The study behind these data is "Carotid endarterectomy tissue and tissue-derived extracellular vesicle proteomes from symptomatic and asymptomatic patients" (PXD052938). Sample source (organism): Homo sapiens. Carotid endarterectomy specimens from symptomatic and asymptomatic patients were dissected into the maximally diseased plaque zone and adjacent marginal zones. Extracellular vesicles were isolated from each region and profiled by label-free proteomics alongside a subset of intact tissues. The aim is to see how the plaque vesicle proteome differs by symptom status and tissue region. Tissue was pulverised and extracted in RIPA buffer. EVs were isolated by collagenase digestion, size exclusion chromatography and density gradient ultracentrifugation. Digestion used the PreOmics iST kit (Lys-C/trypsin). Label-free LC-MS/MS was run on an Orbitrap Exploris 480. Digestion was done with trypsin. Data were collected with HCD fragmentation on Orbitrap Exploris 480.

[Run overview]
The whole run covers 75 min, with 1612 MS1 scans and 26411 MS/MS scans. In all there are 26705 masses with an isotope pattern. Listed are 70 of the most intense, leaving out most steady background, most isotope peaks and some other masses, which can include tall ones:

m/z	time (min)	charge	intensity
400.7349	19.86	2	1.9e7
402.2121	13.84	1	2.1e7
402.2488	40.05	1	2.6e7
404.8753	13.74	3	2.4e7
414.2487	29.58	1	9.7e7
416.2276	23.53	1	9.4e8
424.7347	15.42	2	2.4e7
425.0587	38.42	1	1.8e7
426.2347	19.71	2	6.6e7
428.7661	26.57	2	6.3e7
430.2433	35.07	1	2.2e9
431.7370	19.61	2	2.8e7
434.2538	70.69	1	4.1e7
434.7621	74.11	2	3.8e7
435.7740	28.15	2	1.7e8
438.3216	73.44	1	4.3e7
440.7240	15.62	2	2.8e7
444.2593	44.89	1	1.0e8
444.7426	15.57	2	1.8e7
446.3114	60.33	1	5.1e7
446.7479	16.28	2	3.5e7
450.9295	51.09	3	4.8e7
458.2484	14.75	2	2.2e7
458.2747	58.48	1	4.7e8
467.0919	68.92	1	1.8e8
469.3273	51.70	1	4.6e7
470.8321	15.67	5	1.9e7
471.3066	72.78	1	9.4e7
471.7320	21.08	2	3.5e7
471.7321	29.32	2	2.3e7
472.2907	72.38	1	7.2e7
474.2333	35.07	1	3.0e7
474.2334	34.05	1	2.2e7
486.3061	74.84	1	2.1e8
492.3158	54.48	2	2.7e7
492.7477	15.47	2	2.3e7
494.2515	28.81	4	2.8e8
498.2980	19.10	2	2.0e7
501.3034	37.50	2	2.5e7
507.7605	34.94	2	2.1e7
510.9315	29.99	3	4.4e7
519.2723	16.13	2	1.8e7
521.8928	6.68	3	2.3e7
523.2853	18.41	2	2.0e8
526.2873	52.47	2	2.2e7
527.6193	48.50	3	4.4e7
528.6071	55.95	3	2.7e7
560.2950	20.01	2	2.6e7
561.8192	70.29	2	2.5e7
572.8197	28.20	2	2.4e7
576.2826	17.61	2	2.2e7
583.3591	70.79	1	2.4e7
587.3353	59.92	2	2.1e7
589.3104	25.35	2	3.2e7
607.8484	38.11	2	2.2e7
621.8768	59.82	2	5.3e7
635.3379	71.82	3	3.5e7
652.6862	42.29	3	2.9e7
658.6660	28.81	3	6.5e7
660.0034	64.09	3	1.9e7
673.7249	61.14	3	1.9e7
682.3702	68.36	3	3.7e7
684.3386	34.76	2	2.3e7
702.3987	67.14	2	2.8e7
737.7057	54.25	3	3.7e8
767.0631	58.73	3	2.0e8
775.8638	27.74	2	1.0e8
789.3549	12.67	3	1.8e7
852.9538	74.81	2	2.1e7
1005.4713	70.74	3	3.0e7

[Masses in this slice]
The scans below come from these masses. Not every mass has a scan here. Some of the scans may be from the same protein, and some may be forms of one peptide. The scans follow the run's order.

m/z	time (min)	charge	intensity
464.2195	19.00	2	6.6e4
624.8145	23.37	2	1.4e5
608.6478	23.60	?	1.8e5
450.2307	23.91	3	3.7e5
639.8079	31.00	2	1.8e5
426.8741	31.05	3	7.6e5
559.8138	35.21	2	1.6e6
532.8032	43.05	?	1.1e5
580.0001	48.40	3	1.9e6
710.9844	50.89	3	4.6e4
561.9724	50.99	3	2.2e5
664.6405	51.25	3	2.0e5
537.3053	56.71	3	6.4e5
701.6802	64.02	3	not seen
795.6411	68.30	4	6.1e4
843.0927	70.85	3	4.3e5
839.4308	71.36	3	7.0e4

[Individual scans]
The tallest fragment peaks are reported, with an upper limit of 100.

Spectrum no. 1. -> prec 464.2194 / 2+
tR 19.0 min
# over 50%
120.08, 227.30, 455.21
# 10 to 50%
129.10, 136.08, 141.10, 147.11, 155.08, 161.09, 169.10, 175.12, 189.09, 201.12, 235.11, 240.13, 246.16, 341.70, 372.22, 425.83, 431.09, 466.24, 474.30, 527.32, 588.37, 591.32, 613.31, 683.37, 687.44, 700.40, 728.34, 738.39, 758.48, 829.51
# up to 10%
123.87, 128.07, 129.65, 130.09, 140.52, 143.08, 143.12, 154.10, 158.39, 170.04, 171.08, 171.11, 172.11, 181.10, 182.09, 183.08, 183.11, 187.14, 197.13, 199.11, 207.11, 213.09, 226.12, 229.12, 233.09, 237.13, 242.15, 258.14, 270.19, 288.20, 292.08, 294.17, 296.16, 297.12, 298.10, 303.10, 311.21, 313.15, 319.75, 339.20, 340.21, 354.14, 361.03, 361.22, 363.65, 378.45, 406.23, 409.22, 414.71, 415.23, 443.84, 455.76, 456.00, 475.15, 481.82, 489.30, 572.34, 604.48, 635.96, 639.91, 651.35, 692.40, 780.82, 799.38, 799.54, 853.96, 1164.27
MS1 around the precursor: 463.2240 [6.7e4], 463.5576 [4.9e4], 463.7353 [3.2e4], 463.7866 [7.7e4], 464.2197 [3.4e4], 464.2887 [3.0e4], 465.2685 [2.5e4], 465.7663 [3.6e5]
Rank 1: QADFGYAR
Confidence: 99%
Assigned peaks:
120.08	immonium F
136.08	immonium Y
172.11	a2
175.12	y1
182.09	b2-H2O
183.08	b2-NH3
246.16	y2
297.12	b3-H2O
298.10	b3-NH3
409.22	y3
455.21	precursor-H2O++
466.24	y4
613.31	y5
728.34	y6
799.38	y7

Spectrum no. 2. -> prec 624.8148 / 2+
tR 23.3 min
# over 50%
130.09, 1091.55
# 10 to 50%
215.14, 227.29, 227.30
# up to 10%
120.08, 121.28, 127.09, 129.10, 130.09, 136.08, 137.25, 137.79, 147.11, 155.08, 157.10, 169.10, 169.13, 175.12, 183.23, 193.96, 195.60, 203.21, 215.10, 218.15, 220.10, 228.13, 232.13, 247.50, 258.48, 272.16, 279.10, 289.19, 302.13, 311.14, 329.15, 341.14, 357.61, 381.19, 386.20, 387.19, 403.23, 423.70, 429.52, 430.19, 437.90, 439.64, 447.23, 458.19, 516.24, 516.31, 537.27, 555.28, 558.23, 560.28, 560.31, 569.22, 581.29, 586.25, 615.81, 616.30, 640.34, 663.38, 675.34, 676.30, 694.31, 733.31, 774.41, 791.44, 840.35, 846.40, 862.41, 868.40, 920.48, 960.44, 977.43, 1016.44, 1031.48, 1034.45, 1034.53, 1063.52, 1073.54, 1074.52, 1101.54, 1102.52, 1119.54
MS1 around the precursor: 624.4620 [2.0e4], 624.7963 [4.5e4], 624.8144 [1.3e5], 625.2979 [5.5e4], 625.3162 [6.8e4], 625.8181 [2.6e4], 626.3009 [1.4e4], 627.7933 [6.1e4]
Rank 1: QAEQEFLANAK
Confidence: 75%
Alternatives: QAEEQFLANAK 10%; QAEQEFLNAAK 10%
Two adjacent residues could be the other way round.
Assigned peaks (top candidate):
120.08	immonium F
129.10	y1-H2O
130.09	y1-NH3
147.11	y1
218.15	y2
311.14	b3-H2O
329.15	b3
386.20	y4-NH3
403.23	y4
458.19	internal-AEQE
516.31	y5
569.22	b5-NH3
586.25	b5
615.81	precursor-H2O++
616.30	precursor-NH3++
663.38	y6
733.31	b6
774.41	y7-H2O
846.40	b7
920.48	y8
1031.48	b9
1074.52	a10
1102.52	b10

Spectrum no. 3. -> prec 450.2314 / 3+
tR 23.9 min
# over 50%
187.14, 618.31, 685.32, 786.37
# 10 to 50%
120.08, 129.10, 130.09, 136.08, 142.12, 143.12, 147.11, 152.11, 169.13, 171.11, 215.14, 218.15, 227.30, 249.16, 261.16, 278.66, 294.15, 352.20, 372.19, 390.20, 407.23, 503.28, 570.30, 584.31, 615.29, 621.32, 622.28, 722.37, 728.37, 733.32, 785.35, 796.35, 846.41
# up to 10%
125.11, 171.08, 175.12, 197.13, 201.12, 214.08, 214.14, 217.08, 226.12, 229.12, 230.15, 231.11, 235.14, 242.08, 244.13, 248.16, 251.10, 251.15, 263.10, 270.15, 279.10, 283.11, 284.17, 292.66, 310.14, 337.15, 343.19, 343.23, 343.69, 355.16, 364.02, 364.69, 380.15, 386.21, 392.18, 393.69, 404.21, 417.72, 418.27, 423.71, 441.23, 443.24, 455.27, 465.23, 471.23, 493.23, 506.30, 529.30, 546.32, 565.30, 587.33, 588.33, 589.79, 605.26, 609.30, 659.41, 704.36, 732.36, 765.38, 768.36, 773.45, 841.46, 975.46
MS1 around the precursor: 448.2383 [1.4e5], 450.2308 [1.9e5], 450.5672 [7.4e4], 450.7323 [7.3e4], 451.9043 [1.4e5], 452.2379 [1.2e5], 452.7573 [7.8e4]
Rank 1: LGRQEFDLENK
Confidence: 99%
Assigned peaks:
120.08	immonium F
129.10	y1-H2O
130.09	y1-NH3
143.12	a2
147.11	y1
171.11	b2
244.13	y2-NH3
261.16	y2
292.66	b5++
372.19	y3-H2O
390.20	y3
423.71	b7++
455.27	b4
471.23	internal-GRQE
503.28	y4
584.31	b5
589.79	y9++
609.30	y10-H2O++
618.31	y5
765.38	y6
846.41	b7

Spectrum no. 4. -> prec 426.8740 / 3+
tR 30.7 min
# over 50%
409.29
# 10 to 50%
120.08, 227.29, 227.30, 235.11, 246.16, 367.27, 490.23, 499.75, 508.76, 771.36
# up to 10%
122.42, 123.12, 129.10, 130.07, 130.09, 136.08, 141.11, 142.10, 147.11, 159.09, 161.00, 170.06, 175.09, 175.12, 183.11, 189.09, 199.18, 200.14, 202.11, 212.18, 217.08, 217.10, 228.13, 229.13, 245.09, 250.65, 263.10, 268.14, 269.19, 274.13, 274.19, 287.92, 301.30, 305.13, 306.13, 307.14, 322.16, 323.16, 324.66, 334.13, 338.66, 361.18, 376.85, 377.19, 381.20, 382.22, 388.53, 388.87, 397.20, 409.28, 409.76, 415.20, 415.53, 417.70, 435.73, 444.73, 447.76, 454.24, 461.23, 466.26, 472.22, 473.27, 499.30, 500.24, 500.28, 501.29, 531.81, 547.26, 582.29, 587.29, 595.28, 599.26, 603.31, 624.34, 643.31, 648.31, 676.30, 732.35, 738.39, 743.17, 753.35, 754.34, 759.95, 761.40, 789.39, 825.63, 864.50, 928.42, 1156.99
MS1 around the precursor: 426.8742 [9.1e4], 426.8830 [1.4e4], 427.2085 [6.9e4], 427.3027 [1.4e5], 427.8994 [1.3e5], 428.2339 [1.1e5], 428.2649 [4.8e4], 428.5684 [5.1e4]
Rank 1: DFQRELEDAR
Confidence: 99%
Assigned peaks:
120.08	immonium F
175.12	y1
229.13	y2-NH3
235.11	a2
245.09	b2-H2O
246.16	y2
263.10	b2
274.13	b4++
338.66	b5++
361.18	y3
388.53	y9+++
388.87	y9+++ M+1
435.73	y7-H2O++
444.73	y7++
472.22	y4-H2O
490.23	y4
499.75	y8-H2O++
500.24	y8-NH3++
508.76	y8++
547.26	b4
582.29	y9++
603.31	y5
648.31	a5
676.30	b5
732.35	y6
761.40	a6
789.39	b6

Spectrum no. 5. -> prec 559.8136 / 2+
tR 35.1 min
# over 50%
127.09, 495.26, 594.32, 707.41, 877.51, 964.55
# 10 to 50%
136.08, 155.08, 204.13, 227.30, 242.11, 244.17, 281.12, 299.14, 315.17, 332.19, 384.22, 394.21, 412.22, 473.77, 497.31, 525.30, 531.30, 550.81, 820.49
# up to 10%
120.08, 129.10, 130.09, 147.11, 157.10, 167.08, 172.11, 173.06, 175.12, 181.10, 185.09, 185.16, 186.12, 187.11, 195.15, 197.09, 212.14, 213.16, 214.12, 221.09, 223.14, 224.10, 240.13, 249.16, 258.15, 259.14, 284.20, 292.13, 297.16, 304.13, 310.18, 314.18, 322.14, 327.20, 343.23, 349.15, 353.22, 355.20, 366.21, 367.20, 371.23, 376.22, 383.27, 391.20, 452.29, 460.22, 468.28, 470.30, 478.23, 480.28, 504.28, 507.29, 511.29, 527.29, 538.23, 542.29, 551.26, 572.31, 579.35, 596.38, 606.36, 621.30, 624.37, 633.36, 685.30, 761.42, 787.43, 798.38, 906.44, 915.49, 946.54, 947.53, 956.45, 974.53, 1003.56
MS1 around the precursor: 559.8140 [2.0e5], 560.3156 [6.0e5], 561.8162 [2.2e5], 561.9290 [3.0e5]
Rank 1: GPSGLLVYQGK
Confidence: 99%
Assigned peaks:
127.09	a2
129.10	y1-H2O
130.09	y1-NH3
136.08	immonium Y
147.11	y1
155.08	b2
157.10	internal-PS-CO
167.08	internal-PS-H2O
185.09	internal-PS
185.16	internal-LV-CO
186.12	y2-H2O
187.11	y2-NH3
204.13	y2
213.16	internal-LV
214.12	a3
224.10	b3-H2O
240.13	internal-SGL-H2O
242.11	b3
258.15	internal-SGL
281.12	b4-H2O
284.20	internal-GLL
292.13	internal-YQ
299.14	b4
314.18	y3-H2O
315.17	y3-NH3
332.19	y3
349.15	internal-YQG
355.20	internal-PSGL
371.23	internal-SGLL
376.22	internal-LVY
383.27	internal-GLLV
384.22	a5
391.20	internal-VYQ
394.21	b5-H2O
412.22	b5
468.28	internal-PSGLL
473.77	y9-H2O++
478.23	y4-NH3
495.26	y4
497.31	a6
504.28	internal-LVYQ
507.29	b6-H2O
525.30	b6
531.30	y10++
550.81	precursor-H2O++
594.32	y5
596.38	a7
606.36	b7-H2O
624.37	b7
707.41	y6
787.43	b8
820.49	y7
877.51	y8
915.49	b9
946.54	y9-H2O
947.53	y9-NH3
964.55	y9

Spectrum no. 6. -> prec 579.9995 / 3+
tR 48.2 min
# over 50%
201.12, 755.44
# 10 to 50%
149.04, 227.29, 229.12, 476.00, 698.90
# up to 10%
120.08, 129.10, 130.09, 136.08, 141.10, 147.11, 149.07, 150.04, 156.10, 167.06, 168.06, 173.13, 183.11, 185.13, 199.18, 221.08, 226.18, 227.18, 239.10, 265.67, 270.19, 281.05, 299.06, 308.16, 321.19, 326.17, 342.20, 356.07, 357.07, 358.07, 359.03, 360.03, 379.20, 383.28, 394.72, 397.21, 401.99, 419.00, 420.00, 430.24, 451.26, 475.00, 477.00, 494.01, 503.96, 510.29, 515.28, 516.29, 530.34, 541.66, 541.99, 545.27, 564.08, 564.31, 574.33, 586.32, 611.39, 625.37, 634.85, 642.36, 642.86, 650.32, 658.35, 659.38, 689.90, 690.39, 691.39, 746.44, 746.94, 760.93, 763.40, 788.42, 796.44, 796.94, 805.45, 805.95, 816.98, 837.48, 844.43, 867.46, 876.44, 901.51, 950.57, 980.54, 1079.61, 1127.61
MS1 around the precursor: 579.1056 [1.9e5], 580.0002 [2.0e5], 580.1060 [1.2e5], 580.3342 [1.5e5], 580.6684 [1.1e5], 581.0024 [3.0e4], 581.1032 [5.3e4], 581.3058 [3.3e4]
Rank 1: DILLRPELEELRNK
Confidence: 99%
Assigned peaks:
129.10	y1-H2O
130.09	y1-NH3
147.11	y1
199.18	internal-IL-CO
201.12	a2
227.18	internal-IL
229.12	b2
265.67	y4++
270.19	internal-LR
321.19	y5-H2O++
342.20	b3
383.28	internal-LLR
394.72	y6++
451.26	y7++
503.96	y12+++
530.34	y4
541.66	y13+++
541.99	y13+++ M+1
564.31	y9++
611.39	b5
642.36	y10++
642.86	y10++ M+1
659.38	y5
689.90	y11-H2O++
690.39	y11-NH3++
698.90	y11++
746.44	y12-H2O++
746.94	y12-H2O++ M+1
755.44	y12++
788.42	y6
796.44	b13++
796.94	b13++ M+1
837.48	b7
901.51	y7
950.57	b8
1079.61	b9
1127.61	y9

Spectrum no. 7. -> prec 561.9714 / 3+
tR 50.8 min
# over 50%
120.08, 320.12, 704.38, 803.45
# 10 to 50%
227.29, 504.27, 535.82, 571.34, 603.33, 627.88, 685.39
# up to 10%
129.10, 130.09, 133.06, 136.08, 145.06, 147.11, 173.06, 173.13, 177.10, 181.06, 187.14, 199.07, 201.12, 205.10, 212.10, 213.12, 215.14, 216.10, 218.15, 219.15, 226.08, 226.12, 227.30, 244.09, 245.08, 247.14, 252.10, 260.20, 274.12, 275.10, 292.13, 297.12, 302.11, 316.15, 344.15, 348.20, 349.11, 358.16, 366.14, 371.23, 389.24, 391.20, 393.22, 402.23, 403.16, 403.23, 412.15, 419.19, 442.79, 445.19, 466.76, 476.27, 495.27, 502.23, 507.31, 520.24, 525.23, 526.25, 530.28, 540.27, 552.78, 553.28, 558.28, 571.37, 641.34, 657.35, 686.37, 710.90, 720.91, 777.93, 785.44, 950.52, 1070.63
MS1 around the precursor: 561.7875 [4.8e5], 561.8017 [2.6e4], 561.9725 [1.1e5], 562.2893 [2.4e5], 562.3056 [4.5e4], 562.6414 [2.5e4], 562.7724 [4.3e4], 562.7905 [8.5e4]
Rank 1: ENADLAGELRVLGQAK
Confidence: 99%
Assigned peaks:
129.10	y1-H2O
130.09	y1-NH3
147.11	y1
201.12	y2-NH3
216.10	a2
218.15	y2
226.08	b2-H2O
244.09	b2
297.12	b3-H2O
403.23	y4
412.15	b4-H2O
442.79	y8++
507.31	y9++
525.23	b5-H2O
535.82	y10++
571.34	y11++
627.88	y12++
641.34	b12++
685.39	y13++
720.91	y14++
777.93	y15++
1070.63	y10

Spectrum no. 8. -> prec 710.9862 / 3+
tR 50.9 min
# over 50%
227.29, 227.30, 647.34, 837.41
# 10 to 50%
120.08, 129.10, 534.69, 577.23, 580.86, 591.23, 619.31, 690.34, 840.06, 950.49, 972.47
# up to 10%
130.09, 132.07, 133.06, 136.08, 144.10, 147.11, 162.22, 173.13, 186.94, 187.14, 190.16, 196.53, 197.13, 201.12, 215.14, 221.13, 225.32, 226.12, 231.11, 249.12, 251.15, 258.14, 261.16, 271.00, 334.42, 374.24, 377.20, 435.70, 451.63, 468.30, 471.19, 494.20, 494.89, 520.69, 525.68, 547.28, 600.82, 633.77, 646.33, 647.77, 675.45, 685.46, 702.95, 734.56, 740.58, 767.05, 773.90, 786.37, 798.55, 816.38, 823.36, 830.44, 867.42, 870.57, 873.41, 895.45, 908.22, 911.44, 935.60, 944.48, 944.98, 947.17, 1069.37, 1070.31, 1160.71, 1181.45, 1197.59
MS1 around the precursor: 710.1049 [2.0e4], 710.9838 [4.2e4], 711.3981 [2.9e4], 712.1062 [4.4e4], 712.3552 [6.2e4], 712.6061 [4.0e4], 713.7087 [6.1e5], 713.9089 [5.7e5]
Rank 1: DPDDHTVC[Trioxidation]HLLFANQTEK
Confidence: 35%
Assigned peaks:
120.08	immonium F
129.10	y1-H2O
130.09	y1-NH3
147.11	y1
258.14	y2-H2O
377.20	y3
525.68	b9-H2O++
534.69	b9++
591.23	b10++
600.82	y10++
619.31	y5
647.77	b11++
690.34	y6
837.41	y7
950.49	y8
1181.45	b10

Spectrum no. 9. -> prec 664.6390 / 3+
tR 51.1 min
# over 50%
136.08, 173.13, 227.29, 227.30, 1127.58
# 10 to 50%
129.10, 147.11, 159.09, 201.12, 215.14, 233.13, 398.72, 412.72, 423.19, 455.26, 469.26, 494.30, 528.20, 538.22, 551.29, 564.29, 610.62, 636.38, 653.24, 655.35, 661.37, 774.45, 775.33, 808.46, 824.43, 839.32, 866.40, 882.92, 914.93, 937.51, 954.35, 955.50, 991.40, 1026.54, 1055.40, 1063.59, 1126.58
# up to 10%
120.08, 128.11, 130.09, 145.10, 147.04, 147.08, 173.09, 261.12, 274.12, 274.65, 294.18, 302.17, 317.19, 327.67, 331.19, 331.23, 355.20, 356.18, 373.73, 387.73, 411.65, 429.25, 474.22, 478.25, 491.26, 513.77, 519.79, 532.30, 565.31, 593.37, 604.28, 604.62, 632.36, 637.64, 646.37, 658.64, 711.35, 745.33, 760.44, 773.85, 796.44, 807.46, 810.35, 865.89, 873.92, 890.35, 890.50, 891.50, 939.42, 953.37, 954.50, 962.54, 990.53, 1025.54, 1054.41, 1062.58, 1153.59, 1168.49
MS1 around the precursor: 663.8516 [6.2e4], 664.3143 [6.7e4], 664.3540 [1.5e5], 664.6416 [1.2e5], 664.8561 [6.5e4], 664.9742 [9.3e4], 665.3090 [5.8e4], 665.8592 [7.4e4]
Rank 1: not identified

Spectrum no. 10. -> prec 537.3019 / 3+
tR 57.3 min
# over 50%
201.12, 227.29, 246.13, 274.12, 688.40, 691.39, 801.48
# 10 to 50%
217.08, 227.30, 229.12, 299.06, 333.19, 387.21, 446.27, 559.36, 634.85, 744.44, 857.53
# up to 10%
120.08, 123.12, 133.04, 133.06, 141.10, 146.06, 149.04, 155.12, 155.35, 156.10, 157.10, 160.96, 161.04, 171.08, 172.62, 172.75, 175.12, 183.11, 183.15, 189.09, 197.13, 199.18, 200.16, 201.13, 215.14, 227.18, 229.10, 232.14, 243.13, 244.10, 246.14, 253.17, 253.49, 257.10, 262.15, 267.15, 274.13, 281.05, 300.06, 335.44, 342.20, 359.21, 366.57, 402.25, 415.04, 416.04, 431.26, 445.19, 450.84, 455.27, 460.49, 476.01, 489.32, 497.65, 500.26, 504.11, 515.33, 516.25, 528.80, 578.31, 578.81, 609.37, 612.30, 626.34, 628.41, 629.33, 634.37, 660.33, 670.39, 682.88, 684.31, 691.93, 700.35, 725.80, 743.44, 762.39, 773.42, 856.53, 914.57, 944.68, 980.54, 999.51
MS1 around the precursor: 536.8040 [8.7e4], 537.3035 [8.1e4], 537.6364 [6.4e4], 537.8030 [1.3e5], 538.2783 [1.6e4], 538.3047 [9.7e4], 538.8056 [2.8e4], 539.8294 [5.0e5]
Relative to scan 6, this peptide measures about 128.09 Da lighter. Recurring here: that scan's b2 and b3. Moved by the same mass, divided by the ion's charge: scan 6's y4 to 402.25 (y3 here), y6 to 660.33 (y5 here), y7 to 773.42 (y6 here), y9 to 999.51 (y8 here), y9++ to 500.26 (y8++ here).
Rank 1: DILLRPELEELRN
Confidence: 95%
Assigned peaks:
201.12	a2
229.12	b2
342.20	b3
402.25	y3
500.26	y8++
578.31	y9++
578.81	y9++ M+1
626.34	y10-NH3++
634.85	y10++
660.33	y5
682.88	y11-NH3++
691.39	y11++
773.42	y6
999.51	y8

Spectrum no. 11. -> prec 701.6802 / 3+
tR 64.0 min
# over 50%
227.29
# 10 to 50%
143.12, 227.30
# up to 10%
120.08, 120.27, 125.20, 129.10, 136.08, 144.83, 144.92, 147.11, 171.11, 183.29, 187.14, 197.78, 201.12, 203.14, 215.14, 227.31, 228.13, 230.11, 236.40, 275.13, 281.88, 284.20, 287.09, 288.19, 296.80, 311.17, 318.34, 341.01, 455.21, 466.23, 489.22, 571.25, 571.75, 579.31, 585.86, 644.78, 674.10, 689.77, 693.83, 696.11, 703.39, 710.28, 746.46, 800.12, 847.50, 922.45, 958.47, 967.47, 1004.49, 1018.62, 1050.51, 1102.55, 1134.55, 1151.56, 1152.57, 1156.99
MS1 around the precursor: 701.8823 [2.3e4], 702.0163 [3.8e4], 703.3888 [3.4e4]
Rank 1: AVIGSTYM[Oxidation]LTQDEVLW[Trp->Kynurenin]EK
Confidence: 40%
Assigned peaks:
129.10	y1-H2O
136.08	immonium Y
143.12	a2
147.11	y1
171.11	b2
284.20	b3
466.23	y3
579.31	y4
922.45	y7
1050.51	y8
1151.56	y9
1152.57	y9 M+1

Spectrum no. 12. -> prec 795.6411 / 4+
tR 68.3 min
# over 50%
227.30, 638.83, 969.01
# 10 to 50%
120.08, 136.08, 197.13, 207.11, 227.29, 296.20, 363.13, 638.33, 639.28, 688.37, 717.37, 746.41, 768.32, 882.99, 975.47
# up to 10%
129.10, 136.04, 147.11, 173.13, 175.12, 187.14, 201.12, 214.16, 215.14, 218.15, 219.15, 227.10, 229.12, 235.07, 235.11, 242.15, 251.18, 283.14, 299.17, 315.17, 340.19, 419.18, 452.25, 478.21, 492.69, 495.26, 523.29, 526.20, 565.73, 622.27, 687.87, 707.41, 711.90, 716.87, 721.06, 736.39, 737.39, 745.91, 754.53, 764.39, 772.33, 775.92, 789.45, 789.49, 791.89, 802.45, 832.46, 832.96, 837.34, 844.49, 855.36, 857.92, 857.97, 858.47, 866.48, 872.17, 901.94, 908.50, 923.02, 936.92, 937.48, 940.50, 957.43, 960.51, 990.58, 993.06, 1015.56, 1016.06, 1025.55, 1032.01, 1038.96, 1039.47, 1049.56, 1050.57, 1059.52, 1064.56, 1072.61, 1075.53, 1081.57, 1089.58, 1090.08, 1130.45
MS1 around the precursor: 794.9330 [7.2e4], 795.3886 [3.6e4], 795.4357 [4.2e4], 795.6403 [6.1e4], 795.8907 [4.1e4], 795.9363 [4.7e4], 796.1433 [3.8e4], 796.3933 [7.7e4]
Compared with scan 5, this peptide measures about 2060.92 Da heavier. Recurring here: scan 5's y1, y4 and y6.
Rank 1: M[Oxidation]SQYLESM[Oxidation]QIGDTIEFRGPSGLLVYQGK
Confidence: 99%
Assigned peaks:
120.08	immonium F
129.10	y1-H2O
136.08	immonium Y
147.11	y1
235.07	b2
299.17	internal-QIG
315.17	y3-NH3
363.13	b3
495.26	y4
526.20	b4
639.28	b5
707.41	y6
768.32	b6
775.92	y14++
832.46	y15++
832.96	y15++ M+1
837.34	b7-H2O
855.36	b7
882.99	y16++
940.50	y17++
960.51	y18-NH3++
969.01	y18++
1025.55	y19++
1089.58	y20++
1090.08	y20++ M+1
1130.45	b9

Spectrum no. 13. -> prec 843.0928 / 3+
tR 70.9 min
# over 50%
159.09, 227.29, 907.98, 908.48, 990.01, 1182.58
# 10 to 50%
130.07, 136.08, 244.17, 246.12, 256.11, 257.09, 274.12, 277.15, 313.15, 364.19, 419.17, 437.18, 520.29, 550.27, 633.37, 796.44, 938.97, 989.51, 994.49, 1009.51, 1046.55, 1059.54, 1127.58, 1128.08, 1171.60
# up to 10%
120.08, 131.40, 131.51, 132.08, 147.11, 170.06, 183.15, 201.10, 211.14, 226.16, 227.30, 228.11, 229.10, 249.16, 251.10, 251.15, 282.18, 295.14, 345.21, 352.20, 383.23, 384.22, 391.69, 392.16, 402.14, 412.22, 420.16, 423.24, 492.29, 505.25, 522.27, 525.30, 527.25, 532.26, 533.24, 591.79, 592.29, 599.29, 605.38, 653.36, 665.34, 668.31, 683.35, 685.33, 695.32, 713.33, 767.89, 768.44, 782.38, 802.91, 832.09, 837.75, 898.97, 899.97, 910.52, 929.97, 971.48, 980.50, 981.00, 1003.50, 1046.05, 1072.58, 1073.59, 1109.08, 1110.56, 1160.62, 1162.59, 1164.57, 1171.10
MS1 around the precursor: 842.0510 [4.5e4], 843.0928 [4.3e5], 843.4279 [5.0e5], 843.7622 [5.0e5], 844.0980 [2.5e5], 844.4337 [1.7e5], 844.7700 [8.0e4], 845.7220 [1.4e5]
Rank 1: WSYLYPLATHIPNSGSFTFTPK
Confidence: 99%
Assigned peaks:
120.08	immonium F
136.08	immonium Y
147.11	y1
159.09	immonium W
183.15	internal-PL-CO
211.14	internal-PL
226.16	y2-H2O
244.17	y2
246.12	a2
249.16	internal-YL-CO
251.10	internal-SY
251.15	internal-HI
256.11	b2-H2O
274.12	b2
277.15	internal-YL
282.18	internal-PLA
345.21	y3
352.20	internal-THI
364.19	internal-SYL
383.23	internal-PLAT
412.22	internal-IPNS
419.17	b3-H2O
423.24	internal-LATH
437.18	b3
520.29	internal-PLATH
522.27	a4
527.25	internal-SYLY
532.26	b4-H2O
550.27	b4
591.79	y11++
592.29	y11++ M+1
633.37	internal-PLATHI
685.33	a5
695.32	b5-H2O
713.33	b5
802.91	y15++
898.97	y17-H2O++
907.98	y17++
908.48	y17++ M+1
971.48	y9
980.50	y18-H2O++
981.00	y18-NH3++
989.51	y18++
1046.05	y19++
1127.58	y20++
1128.08	y20++ M+1
1162.59	y21-NH3++
1164.57	y11-H2O
1171.10	y21++
1182.58	y11

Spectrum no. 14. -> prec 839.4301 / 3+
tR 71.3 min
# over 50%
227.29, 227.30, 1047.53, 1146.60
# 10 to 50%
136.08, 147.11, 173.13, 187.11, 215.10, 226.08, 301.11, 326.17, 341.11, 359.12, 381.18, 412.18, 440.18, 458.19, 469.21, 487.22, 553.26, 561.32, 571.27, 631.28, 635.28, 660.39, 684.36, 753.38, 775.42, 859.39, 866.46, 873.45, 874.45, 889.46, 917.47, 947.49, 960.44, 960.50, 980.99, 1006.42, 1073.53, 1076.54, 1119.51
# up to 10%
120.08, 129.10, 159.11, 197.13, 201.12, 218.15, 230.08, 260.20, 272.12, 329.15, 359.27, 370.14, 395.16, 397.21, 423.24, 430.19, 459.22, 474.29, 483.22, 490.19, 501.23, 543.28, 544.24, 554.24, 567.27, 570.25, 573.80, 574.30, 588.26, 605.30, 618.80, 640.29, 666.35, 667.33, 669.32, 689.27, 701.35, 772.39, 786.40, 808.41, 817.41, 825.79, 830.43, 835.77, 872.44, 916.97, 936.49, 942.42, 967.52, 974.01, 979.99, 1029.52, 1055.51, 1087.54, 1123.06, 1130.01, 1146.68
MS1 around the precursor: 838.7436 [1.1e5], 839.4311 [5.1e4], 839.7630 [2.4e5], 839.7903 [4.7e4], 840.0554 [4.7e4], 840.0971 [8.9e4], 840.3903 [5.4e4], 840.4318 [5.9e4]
Rank 1: ENDVIISIN[Deamidated]GQSVVSANDVSDVIK
Confidence: 85%
Alternatives: ENDVIISINGQ[Deamidated]SVVSANDVSDVIK 10%
Localization is not certain.
Assigned peaks (top candidate):
129.10	y1-H2O
147.11	y1
159.11	internal-SV-CO
173.13	internal-IS-CO
187.11	internal-SV
201.12	internal-IS
215.10	internal-DV
226.08	b2-H2O
230.08	internal-ND
260.20	y2
301.11	internal-N[Deamidated]GQ
329.15	internal-NDV
341.11	b3-H2O
359.12	b3
359.27	y3
430.19	a4
440.18	b4-H2O
458.19	b4
474.29	y4
543.28	a5
553.26	b5-H2O
554.24	b5-NH3
561.32	y5
571.27	b5
573.80	y11++
574.30	y11++ M+1
660.39	y6
666.35	b6-H2O
667.33	b6-NH3
684.36	b6
753.38	b7-H2O
775.42	y7
866.46	b8-H2O
872.44	y8-NH3
873.45	y17++
889.46	y8
916.97	y18++
917.47	y18++ M+1
960.50	y9
1029.52	y10-H2O
1047.53	y10
1146.60	y11

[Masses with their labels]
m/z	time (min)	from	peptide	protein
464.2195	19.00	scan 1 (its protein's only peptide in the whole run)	QADFGYAR	EOGT (rests on one peptide)
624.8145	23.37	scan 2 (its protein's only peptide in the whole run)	QAEQEFLANAK (uncertain)	TSR3, if the peptide is right (rests on one peptide)
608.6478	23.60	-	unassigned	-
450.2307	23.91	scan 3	LGRQEFDLENK	PGM5
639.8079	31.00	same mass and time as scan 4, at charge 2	DFQRELEDAR	MYH11
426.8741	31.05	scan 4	DFQRELEDAR	MYH11
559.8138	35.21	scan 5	GPSGLLVYQGK	CYB5R3
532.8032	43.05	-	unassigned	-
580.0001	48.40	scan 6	DILLRPELEELRNK	CYB5R3
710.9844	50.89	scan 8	DPDDHTVC[Trioxidation]HLLFANQTEK (only a guess)	CYB5R3, if the peptide is right
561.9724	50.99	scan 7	ENADLAGELRVLGQAK	MYH11
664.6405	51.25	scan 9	unassigned	-
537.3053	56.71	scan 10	DILLRPELEELRN	CYB5R3
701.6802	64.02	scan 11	AVIGSTYM[Oxidation]LTQDEVLW[Trp->Kynurenin]EK (only a guess)	MVP, if the peptide is right
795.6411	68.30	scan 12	M[Oxidation]SQYLESM[Oxidation]QIGDTIEFRGPSGLLVYQGK	CYB5R3
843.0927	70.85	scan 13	WSYLYPLATHIPNSGSFTFTPK	SUSD2
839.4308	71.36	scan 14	ENDVIISIN[Deamidated]GQSVVSANDVSDVIK (site uncertain)	HTRA1

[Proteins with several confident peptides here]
- Scans 4 and 7: 2 peptides of Myosin-11 (MYH11, P35749). These scans cover residues 1232-1247 and 1656-1665 of its 1972 residues.
- Scans 5, 6, 10 and 12: 4 peptides of NADH-cytochrome b5 reductase 3 (CYB5R3, P00387). These scans cover residues 127-154 and 215-228 of its 301 residues. Scan 8 may belong here too.